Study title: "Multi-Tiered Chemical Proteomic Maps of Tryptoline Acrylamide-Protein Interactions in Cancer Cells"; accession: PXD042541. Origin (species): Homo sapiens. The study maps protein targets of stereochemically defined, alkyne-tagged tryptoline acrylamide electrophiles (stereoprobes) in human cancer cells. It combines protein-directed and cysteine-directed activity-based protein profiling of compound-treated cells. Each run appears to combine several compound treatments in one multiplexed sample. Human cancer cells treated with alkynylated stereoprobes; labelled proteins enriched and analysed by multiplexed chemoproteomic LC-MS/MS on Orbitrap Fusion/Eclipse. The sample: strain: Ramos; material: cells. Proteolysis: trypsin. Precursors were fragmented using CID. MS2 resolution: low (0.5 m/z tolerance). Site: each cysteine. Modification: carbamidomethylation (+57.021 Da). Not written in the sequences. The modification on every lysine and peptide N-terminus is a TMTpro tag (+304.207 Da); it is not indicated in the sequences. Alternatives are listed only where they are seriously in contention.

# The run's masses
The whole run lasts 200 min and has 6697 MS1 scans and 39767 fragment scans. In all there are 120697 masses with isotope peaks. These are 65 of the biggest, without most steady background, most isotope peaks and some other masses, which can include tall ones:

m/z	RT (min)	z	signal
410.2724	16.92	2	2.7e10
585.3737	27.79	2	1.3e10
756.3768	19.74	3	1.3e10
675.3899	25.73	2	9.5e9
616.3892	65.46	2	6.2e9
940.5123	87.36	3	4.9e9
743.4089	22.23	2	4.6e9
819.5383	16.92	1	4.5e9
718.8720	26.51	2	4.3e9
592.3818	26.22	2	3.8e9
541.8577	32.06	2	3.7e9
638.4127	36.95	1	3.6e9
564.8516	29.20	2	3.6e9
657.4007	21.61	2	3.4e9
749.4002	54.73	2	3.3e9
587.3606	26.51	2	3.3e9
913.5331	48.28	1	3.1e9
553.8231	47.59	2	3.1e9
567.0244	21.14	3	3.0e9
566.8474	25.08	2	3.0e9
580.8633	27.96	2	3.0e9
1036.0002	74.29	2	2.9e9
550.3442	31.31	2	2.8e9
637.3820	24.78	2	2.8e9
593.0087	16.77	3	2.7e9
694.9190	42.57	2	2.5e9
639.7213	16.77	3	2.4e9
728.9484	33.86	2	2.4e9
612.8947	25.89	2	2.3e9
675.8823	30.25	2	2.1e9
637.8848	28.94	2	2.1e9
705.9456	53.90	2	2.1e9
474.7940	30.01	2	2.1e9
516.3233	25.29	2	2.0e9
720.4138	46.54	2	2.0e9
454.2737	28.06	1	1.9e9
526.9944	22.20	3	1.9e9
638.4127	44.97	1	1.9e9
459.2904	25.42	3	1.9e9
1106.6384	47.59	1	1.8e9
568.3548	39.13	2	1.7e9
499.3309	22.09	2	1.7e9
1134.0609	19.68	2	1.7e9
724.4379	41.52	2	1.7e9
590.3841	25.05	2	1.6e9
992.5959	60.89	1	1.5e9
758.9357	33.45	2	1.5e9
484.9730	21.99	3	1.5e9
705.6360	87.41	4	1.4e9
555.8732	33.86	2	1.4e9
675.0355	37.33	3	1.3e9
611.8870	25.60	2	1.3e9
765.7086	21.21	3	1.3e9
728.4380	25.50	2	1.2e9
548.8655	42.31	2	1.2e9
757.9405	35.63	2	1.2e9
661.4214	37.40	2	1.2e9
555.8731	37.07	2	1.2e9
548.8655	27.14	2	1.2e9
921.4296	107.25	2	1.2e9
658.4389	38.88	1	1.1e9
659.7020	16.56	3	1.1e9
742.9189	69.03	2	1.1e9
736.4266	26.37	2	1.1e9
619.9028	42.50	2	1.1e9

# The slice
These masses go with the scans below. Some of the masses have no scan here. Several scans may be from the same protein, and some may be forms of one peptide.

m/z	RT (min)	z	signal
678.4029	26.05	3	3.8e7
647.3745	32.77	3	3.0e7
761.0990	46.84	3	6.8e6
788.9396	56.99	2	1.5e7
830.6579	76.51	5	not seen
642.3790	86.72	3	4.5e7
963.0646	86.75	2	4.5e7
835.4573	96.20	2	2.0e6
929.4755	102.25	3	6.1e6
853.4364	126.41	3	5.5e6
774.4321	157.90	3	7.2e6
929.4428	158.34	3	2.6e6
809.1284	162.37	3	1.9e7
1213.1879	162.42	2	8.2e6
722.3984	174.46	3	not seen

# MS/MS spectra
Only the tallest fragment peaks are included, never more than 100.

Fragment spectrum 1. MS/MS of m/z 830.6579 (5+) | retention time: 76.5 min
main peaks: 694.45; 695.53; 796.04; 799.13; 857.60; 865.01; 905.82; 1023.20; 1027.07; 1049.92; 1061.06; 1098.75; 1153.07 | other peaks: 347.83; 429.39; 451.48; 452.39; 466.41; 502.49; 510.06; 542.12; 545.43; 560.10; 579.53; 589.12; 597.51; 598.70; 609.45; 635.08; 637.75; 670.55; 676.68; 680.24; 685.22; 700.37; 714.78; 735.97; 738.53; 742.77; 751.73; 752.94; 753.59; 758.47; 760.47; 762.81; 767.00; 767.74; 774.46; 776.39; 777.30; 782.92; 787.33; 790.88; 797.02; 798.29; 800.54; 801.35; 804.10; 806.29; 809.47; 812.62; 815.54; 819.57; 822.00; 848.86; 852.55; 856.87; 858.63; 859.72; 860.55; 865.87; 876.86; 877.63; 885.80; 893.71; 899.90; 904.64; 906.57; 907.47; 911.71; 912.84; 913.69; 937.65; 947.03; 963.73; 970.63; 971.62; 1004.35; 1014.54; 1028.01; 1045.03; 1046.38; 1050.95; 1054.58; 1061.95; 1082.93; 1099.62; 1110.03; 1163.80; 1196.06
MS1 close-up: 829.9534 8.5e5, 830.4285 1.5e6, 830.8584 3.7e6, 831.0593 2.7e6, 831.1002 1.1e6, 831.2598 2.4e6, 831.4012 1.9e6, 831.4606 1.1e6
Peptide call: QPTEEEASSKEDSAPSKPVVGIIYPPPEVR [probable]
Protein: Splicing factor 3A subunit 1 (SF3A1, Q15459)
Explained peaks:
ion	m/z
y5	597.51
y6	694.45
y6^2	347.83
y7	857.60
y8	970.63
y16^2	1027.07
y16^3	685.22
b4	760.47
b7^2	545.43
b14^2	1049.92
b17^3	905.82
b20^3	1004.35
b21^3	1023.20
b22^3	1061.06
b24^3	1153.07
y6 isotope	695.53
y7 isotope	858.63
y8 isotope	971.62

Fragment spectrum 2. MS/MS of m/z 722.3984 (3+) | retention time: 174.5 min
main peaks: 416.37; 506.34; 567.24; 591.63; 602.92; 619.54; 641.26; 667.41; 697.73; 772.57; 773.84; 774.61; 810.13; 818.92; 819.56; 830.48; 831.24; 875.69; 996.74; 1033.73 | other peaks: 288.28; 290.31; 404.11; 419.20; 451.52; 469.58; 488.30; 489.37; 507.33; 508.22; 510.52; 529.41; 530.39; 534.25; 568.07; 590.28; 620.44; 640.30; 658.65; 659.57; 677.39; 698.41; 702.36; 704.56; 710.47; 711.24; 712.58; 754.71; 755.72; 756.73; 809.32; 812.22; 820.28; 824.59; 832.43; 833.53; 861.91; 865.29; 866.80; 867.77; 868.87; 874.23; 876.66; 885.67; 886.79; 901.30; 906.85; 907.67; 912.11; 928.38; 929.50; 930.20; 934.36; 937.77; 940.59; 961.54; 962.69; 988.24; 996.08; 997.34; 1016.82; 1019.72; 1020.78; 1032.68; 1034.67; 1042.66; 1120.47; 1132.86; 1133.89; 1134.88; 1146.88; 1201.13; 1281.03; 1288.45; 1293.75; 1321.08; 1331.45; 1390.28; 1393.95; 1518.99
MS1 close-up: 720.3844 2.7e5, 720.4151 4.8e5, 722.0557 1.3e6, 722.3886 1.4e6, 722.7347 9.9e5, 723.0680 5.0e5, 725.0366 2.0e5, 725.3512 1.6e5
Peptide call: GDVTFLEDVLNEIQLR [probable]
Protein: Probable arginine--tRNA ligase, mitochondrial (RARS2, Q5T160)
Explained peaks:
ion	m/z
y2	288.28
y3	416.37
y4	529.41
y5	658.65
y6	772.57
y7	885.67
b4	677.39
b5	824.59
b6	937.77
b8^2	591.63
b9^2	641.26
b10	1393.95
b10^2	697.73
b12^2	818.92
b13^2	875.69
b15^2	996.08
b12-H2O^2	810.13
b13-H2O^2	866.80
y5 isotope	659.57
y7 isotope	886.79

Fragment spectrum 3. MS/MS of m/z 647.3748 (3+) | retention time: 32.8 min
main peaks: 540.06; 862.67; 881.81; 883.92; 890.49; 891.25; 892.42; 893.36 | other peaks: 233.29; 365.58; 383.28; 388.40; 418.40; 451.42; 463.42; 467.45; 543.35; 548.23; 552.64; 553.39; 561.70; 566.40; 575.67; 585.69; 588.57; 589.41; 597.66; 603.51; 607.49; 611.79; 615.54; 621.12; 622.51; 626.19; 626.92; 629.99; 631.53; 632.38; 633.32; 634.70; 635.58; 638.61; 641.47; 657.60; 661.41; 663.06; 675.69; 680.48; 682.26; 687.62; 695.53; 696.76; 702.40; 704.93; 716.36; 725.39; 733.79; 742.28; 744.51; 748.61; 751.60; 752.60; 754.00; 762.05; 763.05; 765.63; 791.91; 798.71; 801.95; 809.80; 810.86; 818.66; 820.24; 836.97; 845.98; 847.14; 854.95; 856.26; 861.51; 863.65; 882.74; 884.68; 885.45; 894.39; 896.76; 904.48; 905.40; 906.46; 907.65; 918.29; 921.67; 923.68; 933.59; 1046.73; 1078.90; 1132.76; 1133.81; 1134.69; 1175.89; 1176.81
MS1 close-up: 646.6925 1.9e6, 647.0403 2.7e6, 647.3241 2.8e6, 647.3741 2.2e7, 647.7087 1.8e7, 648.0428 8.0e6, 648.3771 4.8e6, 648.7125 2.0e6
Peptide call: LGNSADALESAKR [secure]
Protein: Peroxisomal membrane protein 11B (PEX11B, O96011)
Explained peaks:
ion	m/z
y4	765.63
y4^2	383.28
y7	1078.90
y7^2	540.06
y8^2	597.66
y12^2	762.05
b1	418.40
b6	862.67
b7	933.59
b8	1046.73
b12^2	883.92
y4-NH3	748.61
p-H2O^3	641.47
b6 isotope	863.65

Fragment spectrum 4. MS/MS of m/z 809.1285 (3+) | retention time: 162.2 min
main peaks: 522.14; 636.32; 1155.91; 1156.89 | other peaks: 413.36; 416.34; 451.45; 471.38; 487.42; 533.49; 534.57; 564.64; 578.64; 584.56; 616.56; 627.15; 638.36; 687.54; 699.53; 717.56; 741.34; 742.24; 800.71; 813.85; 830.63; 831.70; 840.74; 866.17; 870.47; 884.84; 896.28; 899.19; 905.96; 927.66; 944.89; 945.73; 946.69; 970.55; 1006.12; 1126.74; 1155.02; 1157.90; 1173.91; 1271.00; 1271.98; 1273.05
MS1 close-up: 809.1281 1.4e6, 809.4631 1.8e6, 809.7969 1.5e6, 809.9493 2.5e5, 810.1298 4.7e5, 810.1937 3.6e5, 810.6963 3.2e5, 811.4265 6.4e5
Peptide call: DLPSLDPLPPYILAEAQLR [secure]
Protein: Cytoplasmic tRNA 2-thiolation protein 2 (CTU2, Q2VPK5)
Explained peaks:
ion	m/z
y6	687.54
y7	800.71
y11	1271.00
y11^2	636.32
y13^2	741.34
b2	533.49
b5	830.63
b6	945.73
b7^2	522.14
b8	1155.91
b13^2	870.47
b14^2	905.96
b2 isotope	534.57
b5 isotope	831.70
b6 isotope	946.69
b8 isotope	1156.89

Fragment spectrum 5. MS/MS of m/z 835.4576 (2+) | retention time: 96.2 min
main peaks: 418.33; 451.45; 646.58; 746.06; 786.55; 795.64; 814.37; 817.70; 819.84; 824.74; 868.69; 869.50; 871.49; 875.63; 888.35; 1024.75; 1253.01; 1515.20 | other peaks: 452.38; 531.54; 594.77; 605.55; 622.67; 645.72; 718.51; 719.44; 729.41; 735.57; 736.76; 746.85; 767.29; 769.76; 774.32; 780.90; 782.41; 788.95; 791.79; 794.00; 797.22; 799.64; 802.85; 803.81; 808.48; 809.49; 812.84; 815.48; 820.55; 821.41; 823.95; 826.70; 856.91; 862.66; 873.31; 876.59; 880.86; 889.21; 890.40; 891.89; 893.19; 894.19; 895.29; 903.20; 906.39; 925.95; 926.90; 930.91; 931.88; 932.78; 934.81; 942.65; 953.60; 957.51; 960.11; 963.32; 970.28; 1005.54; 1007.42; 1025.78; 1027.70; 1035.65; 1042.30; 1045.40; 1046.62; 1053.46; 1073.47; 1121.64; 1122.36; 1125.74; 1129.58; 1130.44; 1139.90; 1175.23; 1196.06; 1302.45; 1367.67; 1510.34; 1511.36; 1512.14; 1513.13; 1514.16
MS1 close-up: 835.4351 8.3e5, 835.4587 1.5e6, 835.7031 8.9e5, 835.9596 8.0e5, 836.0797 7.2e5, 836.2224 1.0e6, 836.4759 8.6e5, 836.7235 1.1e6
Peptide call: LLDGGDFVSLSSR [probable]
Protein: Early estrogen-induced gene 1 protein (EEIG1, Q5T9C2)
Explained peaks:
ion	m/z
y7	795.64
y10	1024.75
y11	1139.90
y12	1253.01
b1	418.33
b3	646.58
b6	875.63
b8 or y11-H2O	1121.64
p-H2O^2	826.70
b6 isotope	876.59
y10 isotope	1025.78

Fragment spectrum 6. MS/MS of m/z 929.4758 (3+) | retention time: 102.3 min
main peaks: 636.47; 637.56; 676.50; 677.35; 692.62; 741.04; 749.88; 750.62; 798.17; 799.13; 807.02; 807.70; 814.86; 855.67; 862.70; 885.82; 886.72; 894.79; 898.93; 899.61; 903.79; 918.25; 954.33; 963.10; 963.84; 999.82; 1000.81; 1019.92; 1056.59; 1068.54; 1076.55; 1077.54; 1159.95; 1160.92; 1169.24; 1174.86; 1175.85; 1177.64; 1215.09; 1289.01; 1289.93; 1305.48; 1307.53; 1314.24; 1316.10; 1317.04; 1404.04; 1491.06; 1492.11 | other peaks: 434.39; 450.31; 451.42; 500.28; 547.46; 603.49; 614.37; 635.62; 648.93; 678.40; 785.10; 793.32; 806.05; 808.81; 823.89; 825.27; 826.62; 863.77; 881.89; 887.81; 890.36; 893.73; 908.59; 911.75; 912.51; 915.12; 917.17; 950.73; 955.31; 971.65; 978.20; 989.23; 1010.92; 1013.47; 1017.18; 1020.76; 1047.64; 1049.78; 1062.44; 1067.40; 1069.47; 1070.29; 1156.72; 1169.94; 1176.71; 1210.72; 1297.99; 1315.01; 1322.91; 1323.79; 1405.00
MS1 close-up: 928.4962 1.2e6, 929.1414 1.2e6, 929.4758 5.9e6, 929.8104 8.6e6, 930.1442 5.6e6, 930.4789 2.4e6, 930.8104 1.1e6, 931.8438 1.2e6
Peptide call: ELEPLLCHSDNPSQLIWTSSR [secure]
Protein: 3-keto-steroid reductase/17-beta-hydroxysteroid dehydrogenase 7 (HSD17B7, P56937)
Explained peaks:
ion	m/z
y4	450.31
y5	636.47
y7	862.70
y10	1174.86
y11	1289.01
y12	1404.04
y13	1491.06
y14^2	814.86
y15^2	894.79
b1	434.39
b2	547.46
b3	676.50
b5	886.72
b6	999.82
b7	1159.95
b9^2	692.62
b11^2	807.02
b12^2	855.67
b14^2	963.10
b15^2	1019.92
b16^2	1076.55
b14-H2O^2	954.33
y6 or b10^2	749.88
y5 isotope	637.56
b3 isotope	677.35
y7 isotope	863.77
b5 isotope	887.81
b6 isotope	1000.81
b7 isotope	1160.92
y10 isotope	1175.85
y12 isotope	1405.00
y13 isotope	1492.11

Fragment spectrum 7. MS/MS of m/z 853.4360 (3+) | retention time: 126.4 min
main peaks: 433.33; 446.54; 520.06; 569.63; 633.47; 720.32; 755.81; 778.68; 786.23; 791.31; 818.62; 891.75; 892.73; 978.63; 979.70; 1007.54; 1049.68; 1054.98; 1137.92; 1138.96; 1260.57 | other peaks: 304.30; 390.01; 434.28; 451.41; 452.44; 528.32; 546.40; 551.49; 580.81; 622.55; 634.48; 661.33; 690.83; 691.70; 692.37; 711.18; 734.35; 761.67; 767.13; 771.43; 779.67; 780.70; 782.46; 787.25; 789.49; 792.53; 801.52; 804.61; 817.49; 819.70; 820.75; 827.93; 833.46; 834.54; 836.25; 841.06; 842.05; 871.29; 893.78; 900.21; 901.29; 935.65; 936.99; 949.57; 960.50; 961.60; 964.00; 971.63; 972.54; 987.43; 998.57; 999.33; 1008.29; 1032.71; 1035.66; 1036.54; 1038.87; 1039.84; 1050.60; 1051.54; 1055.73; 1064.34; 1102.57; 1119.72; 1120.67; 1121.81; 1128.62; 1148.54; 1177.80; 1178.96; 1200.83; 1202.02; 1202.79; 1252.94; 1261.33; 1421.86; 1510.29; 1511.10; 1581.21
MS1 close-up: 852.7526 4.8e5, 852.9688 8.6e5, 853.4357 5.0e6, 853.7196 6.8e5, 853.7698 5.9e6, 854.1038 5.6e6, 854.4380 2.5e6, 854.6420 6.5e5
Peptide call: FVAGVIFVDEGAACGQSLEER [secure]
Protein: Cytoplasmic tRNA 2-thiolation protein 2 (CTU2, Q2VPK5)
Explained peaks:
ion	m/z
y2	304.30
y3	433.33
y4	546.40
y5	633.47
y7	818.62
y8	978.63
y9	1049.68
y10	1120.67
y11	1177.80
y13	1421.86
y15^2	834.54
b2	551.49
b3	622.55
b5	778.68
b6	891.75
b6^2	446.54
b7	1038.87
b7^2	520.06
b8	1137.92
b8^2	569.63
b9	1252.94
b10^2	691.70
b11^2	720.32
b12^2	755.81
b13^2	791.31
b14^2	871.29
y7-NH3	801.52
y3 isotope	434.28
y5 isotope	634.48
b5 isotope	779.67
y7 isotope	819.70
b6 isotope	892.73
y8 isotope	979.70
b7 isotope	1039.84
y9 isotope	1050.60
y10 isotope	1121.81
b8 isotope	1138.96
y11 isotope	1178.96

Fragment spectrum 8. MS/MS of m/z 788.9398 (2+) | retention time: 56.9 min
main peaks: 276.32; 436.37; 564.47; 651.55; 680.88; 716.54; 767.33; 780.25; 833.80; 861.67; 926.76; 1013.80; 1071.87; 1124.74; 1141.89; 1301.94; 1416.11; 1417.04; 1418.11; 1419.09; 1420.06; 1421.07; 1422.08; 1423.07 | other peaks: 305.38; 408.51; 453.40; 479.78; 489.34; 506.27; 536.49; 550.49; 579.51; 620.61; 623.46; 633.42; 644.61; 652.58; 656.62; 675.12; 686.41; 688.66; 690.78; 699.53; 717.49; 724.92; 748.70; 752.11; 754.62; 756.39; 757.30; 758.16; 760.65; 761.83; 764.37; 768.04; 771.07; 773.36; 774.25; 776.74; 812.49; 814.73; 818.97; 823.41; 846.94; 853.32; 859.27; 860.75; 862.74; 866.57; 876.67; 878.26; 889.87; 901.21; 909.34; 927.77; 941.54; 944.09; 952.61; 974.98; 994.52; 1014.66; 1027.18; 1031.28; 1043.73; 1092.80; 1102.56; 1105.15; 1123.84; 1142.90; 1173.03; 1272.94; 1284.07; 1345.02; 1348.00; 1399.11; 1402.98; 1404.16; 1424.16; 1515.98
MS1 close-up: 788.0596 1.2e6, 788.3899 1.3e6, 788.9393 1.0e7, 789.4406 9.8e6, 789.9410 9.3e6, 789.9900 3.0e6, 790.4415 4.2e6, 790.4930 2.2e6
Peptide call: MQSPIPLTETR [secure]
Protein: Cytoplasmic tRNA 2-thiolation protein 2 (CTU2, Q2VPK5)
Explained peaks:
ion	m/z
y2	276.32
y6	716.54
y8	926.76
y9	1013.80
y10	1141.89
b1	436.37
b2	564.47
b3	651.55
b4	748.70
b5	861.67
b7	1071.87
b9	1301.94
b10	1402.98
y4-NH3	489.34
y6-NH3	699.53
y10-H2O	1123.84
y10-NH3	1124.74
b3-H2O	633.42
a1	408.51
a2	536.49
a3	623.46
p-H2O^2	780.25
b3 isotope	652.58
y6 isotope	717.49
b5 isotope	862.74
y8 isotope	927.77
y9 isotope	1014.66
y10 isotope	1142.90
b10 isotope	1404.16

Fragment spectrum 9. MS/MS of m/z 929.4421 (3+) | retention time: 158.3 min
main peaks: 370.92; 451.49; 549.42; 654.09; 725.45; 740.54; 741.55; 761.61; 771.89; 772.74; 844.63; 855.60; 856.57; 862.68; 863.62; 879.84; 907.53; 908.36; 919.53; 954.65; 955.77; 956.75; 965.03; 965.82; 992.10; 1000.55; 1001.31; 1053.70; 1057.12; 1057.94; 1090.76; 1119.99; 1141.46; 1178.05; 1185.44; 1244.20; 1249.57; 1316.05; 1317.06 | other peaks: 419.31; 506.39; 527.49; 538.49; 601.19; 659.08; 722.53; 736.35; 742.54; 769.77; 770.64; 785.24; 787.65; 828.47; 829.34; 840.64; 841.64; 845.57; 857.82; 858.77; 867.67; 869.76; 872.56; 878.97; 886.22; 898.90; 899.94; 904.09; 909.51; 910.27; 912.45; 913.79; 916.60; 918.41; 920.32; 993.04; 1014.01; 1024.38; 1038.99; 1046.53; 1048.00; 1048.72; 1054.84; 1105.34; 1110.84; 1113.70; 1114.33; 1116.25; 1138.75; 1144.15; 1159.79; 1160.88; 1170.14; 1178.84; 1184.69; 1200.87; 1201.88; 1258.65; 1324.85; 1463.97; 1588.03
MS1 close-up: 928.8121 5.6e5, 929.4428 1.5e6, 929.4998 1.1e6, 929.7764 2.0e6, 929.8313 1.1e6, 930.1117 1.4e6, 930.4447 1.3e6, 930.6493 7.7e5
Peptide call: EDPDTPMSFFDFVVDPHSFPR [secure]
Protein: Non-structural maintenance of chromosomes element 4 homolog A (NSMCE4A, Q9NXX6)
Explained peaks:
ion	m/z
y3	419.31
y4	506.39
y6	740.54
y6^2	370.92
y7	855.60
y8	954.65
y9	1053.70
y9^2	527.49
y10	1200.87
y10^2	601.19
y19^2	1119.99
b2	549.42
b4	761.61
b5	862.68
b7	1090.76
b9	1324.85
b12^2	867.67
b15^2	1024.38
b17^2	1141.46
b18^2	1184.69
y6-H2O	722.53
b13-H2O^2	908.36
b11-H2O^2 or y20^3	785.24
y6 isotope	741.55
y7 isotope	856.57
b5 isotope	863.62
y8 isotope	955.77
y9 isotope	1054.84
y10 isotope	1201.88

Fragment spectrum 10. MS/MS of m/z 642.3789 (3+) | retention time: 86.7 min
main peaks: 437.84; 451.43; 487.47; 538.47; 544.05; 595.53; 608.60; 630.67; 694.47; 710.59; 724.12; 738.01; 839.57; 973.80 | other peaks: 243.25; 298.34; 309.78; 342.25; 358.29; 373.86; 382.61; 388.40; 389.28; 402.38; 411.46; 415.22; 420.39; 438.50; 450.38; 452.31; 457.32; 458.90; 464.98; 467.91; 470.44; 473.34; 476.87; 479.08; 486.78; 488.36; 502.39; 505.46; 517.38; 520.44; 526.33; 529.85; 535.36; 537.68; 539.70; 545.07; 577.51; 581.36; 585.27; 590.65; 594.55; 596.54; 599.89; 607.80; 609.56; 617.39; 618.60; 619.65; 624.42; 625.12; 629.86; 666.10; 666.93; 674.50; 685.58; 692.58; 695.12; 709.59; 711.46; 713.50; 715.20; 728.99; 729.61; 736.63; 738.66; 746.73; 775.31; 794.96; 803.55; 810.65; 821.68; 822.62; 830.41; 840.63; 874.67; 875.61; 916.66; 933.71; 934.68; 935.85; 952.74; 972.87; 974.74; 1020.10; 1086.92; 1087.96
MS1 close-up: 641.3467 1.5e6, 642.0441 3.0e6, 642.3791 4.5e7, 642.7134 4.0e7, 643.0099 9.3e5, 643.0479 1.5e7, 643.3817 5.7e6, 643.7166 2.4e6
Peptide call: TVLQQVIEDGSK [secure]
Protein: Probable arginine--tRNA ligase, mitochondrial (RARS2, Q5T160)
Explained peaks:
ion	m/z
y1	451.43
y2	538.47
y3	595.53
y4	710.59
y5	839.57
y5^2	420.39
y6	952.74
y6^2	476.87
b2	505.46
b3	618.60
b4	746.73
b5	874.67
b5^2	437.84
b6	973.80
b7	1086.92
b7^2	544.05
b8^2	608.60
b9^2	666.10
b10^2	694.47
b11^2	738.01
y3-H2O	577.51
y4-H2O	692.58
y6-H2O	934.68
y6-H2O^2	467.91
b11-H2O^2	728.99
b6^2 or b2-H2O	487.47
y1 isotope	452.31
y3 isotope	596.54
b3 isotope	619.65
y4 isotope	711.46
y5 isotope	840.63
b5 isotope	875.61
y6-H2O isotope	935.85
b6 isotope	974.74
b7 isotope	1087.96

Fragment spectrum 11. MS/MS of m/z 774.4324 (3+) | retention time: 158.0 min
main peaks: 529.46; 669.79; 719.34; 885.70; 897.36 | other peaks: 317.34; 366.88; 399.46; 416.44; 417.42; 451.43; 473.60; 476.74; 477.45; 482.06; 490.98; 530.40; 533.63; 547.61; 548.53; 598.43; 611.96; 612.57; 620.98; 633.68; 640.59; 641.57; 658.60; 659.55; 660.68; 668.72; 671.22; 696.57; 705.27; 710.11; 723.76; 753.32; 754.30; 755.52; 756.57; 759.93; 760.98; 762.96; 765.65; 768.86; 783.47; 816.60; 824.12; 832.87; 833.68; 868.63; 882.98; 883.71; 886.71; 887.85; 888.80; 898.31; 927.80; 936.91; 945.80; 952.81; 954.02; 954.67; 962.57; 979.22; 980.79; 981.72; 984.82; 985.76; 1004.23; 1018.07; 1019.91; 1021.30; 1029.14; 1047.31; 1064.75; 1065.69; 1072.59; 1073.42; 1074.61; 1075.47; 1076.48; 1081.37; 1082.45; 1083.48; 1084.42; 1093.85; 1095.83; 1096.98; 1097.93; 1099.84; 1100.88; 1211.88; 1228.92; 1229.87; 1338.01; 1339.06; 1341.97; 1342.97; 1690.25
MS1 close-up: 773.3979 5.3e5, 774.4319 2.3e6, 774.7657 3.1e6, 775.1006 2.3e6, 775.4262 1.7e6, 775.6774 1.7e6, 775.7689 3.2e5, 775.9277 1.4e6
Relative to scan 2, the neutral mass is about 156.10 Da heavier. Shared peaks include that scan's y3, y4, y5 and y7. Moved by the same mass, divided by the ion's charge: that scan's b5 to 980.79 (b6 here), b8^2 to 669.79 (b9^2 here), b9^2 to 719.34 (b10^2 here), b12^2 to 897.36 (b13^2 here).
Peptide call: RGDVTFLEDVLNEIQLR [secure]
Protein: Probable arginine--tRNA ligase, mitochondrial (RARS2, Q5T160)
Explained peaks:
ion	m/z
y3	416.44
y4	529.46
y5	658.60
y7	885.70
y8	984.82
y9	1099.84
y10	1228.92
b3	633.68
b3^2	317.34
b6	980.79
b6^2	490.98
b7^2	547.61
b8^2	611.96
b9^2	669.79
b10^2	719.34
b12^2	832.87
b13^2	897.36
y3-NH3	399.46
y5-H2O	640.59
y6-NH3	755.52
b10-H2O^2	710.11
y4 isotope	530.40
y5-H2O isotope	641.57
y5 isotope	659.55
y6-NH3 isotope	756.57
y7 isotope	886.71
b6 isotope	981.72
y8 isotope	985.76
y9 isotope	1100.88
y10 isotope	1229.87

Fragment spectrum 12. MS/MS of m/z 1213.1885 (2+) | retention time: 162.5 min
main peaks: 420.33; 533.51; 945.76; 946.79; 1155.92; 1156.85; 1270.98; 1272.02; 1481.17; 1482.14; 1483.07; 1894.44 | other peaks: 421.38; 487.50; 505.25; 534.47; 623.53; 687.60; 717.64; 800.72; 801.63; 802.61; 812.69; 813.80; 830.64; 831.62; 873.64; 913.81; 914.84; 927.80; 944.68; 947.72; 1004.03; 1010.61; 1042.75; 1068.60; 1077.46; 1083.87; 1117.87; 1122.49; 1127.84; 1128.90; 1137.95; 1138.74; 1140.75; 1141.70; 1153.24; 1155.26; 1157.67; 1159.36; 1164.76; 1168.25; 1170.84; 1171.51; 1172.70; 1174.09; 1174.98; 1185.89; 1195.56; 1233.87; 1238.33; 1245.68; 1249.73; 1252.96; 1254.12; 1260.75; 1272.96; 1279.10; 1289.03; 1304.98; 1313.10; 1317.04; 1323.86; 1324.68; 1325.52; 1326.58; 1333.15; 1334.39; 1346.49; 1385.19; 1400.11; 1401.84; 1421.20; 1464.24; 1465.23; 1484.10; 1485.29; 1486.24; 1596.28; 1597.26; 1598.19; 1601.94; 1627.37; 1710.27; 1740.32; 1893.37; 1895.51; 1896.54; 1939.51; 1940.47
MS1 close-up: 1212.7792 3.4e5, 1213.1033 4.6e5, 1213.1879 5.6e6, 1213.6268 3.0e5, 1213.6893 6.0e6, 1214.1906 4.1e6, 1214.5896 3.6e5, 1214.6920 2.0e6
Same neutral mass as scan 4, at another charge and at about the same time. Recurring here: that scan's b2, b5, b6, b8, y6, y7 and y11.
Peptide call: DLPSLDPLPPYILAEAQLR [secure]
Protein: Cytoplasmic tRNA 2-thiolation protein 2 (CTU2, Q2VPK5)
Explained peaks:
ion	m/z
y6	687.60
y7	800.72
y8	913.81
y10	1174.09
y11	1270.98
y13	1481.17
y14	1596.28
y17	1893.37
y18^2	1004.03
b1	420.33
b2	533.51
b4	717.64
b5	830.64
b6	945.76
b8	1155.92
y11-NH3	1254.12
y13-NH3	1464.24
b5-H2O	812.69
b6-H2O	927.80
a8	1127.84
b1 isotope	421.38
b2 isotope	534.47
y7 isotope	801.63
b5-H2O isotope	813.80
b5 isotope	831.62
y8 isotope	914.84
b6 isotope	946.79
b8 isotope	1156.85
y11 isotope	1272.02
y13-NH3 isotope	1465.23
y14 isotope	1597.26

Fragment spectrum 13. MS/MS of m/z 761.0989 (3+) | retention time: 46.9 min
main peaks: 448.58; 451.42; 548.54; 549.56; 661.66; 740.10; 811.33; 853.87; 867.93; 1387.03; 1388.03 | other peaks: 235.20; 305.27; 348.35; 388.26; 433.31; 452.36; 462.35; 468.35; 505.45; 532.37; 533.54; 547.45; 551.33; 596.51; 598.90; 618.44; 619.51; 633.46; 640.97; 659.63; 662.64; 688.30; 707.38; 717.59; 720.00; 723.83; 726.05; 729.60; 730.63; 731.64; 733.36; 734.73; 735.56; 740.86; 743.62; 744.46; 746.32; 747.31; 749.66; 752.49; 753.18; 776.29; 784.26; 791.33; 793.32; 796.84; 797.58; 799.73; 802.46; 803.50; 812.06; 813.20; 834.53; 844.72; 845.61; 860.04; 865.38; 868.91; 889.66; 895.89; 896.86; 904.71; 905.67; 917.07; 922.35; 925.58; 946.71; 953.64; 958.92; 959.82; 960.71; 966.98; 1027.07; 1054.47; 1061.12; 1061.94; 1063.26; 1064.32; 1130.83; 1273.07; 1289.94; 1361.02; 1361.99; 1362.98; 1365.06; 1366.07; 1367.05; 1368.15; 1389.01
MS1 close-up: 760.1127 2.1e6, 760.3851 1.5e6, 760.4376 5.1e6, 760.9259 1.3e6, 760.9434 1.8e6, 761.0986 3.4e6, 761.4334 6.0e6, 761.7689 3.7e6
Peptide call: QGQIINPSEDPHLPK [secure]
Protein: 2-oxoisovalerate dehydrogenase subunit alpha, mitochondrial (BCKDHA, P12694)
Explained peaks:
ion	m/z
y1	451.42
y2	548.54
y3	661.66
y5	895.89
y5^2	448.58
y11^2	776.29
y13^2	896.86
b3	618.44
b4	731.64
b5	844.72
b6	958.92
b10	1387.03
b12^2	811.33
b13^2	867.93
y1 isotope	452.36
y2 isotope	549.56
b5 isotope	845.61
b6 isotope	959.82

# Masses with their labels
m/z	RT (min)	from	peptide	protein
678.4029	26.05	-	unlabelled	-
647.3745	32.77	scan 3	LGNSADALESAKR	PEX11B
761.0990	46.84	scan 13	QGQIINPSEDPHLPK	BCKDHA
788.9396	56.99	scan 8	MQSPIPLTETR	CTU2
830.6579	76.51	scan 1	QPTEEEASSKEDSAPSKPVVGIIYPPPEVR	SF3A1
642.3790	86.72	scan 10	TVLQQVIEDGSK	RARS2
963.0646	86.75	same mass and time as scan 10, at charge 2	TVLQQVIEDGSK	RARS2
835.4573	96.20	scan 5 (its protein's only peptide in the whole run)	LLDGGDFVSLSSR	EEIG1 (rests on one peptide)
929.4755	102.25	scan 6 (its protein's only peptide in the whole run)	ELEPLLCHSDNPSQLIWTSSR	HSD17B7 (rests on one peptide)
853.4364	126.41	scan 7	FVAGVIFVDEGAACGQSLEER	CTU2
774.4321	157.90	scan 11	RGDVTFLEDVLNEIQLR	RARS2
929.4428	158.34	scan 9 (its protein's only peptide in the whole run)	EDPDTPMSFFDFVVDPHSFPR	NSMCE4A (rests on one peptide)
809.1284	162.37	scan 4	DLPSLDPLPPYILAEAQLR	CTU2
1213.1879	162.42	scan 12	DLPSLDPLPPYILAEAQLR	CTU2
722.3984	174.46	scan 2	GDVTFLEDVLNEIQLR	RARS2

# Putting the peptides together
- Scans 2, 10 and 11: 3 peptides of Probable arginine--tRNA ligase, mitochondrial (RARS2, Q5T160). These scans cover residues 100-111 and 387-403 of its 578 residues.
- Scans 4, 7, 8 and 12: 3 peptides of Cytoplasmic tRNA 2-thiolation protein 2 (CTU2, Q2VPK5). These scans cover residues 106-126, 417-427 and 472-490 of its 515 residues.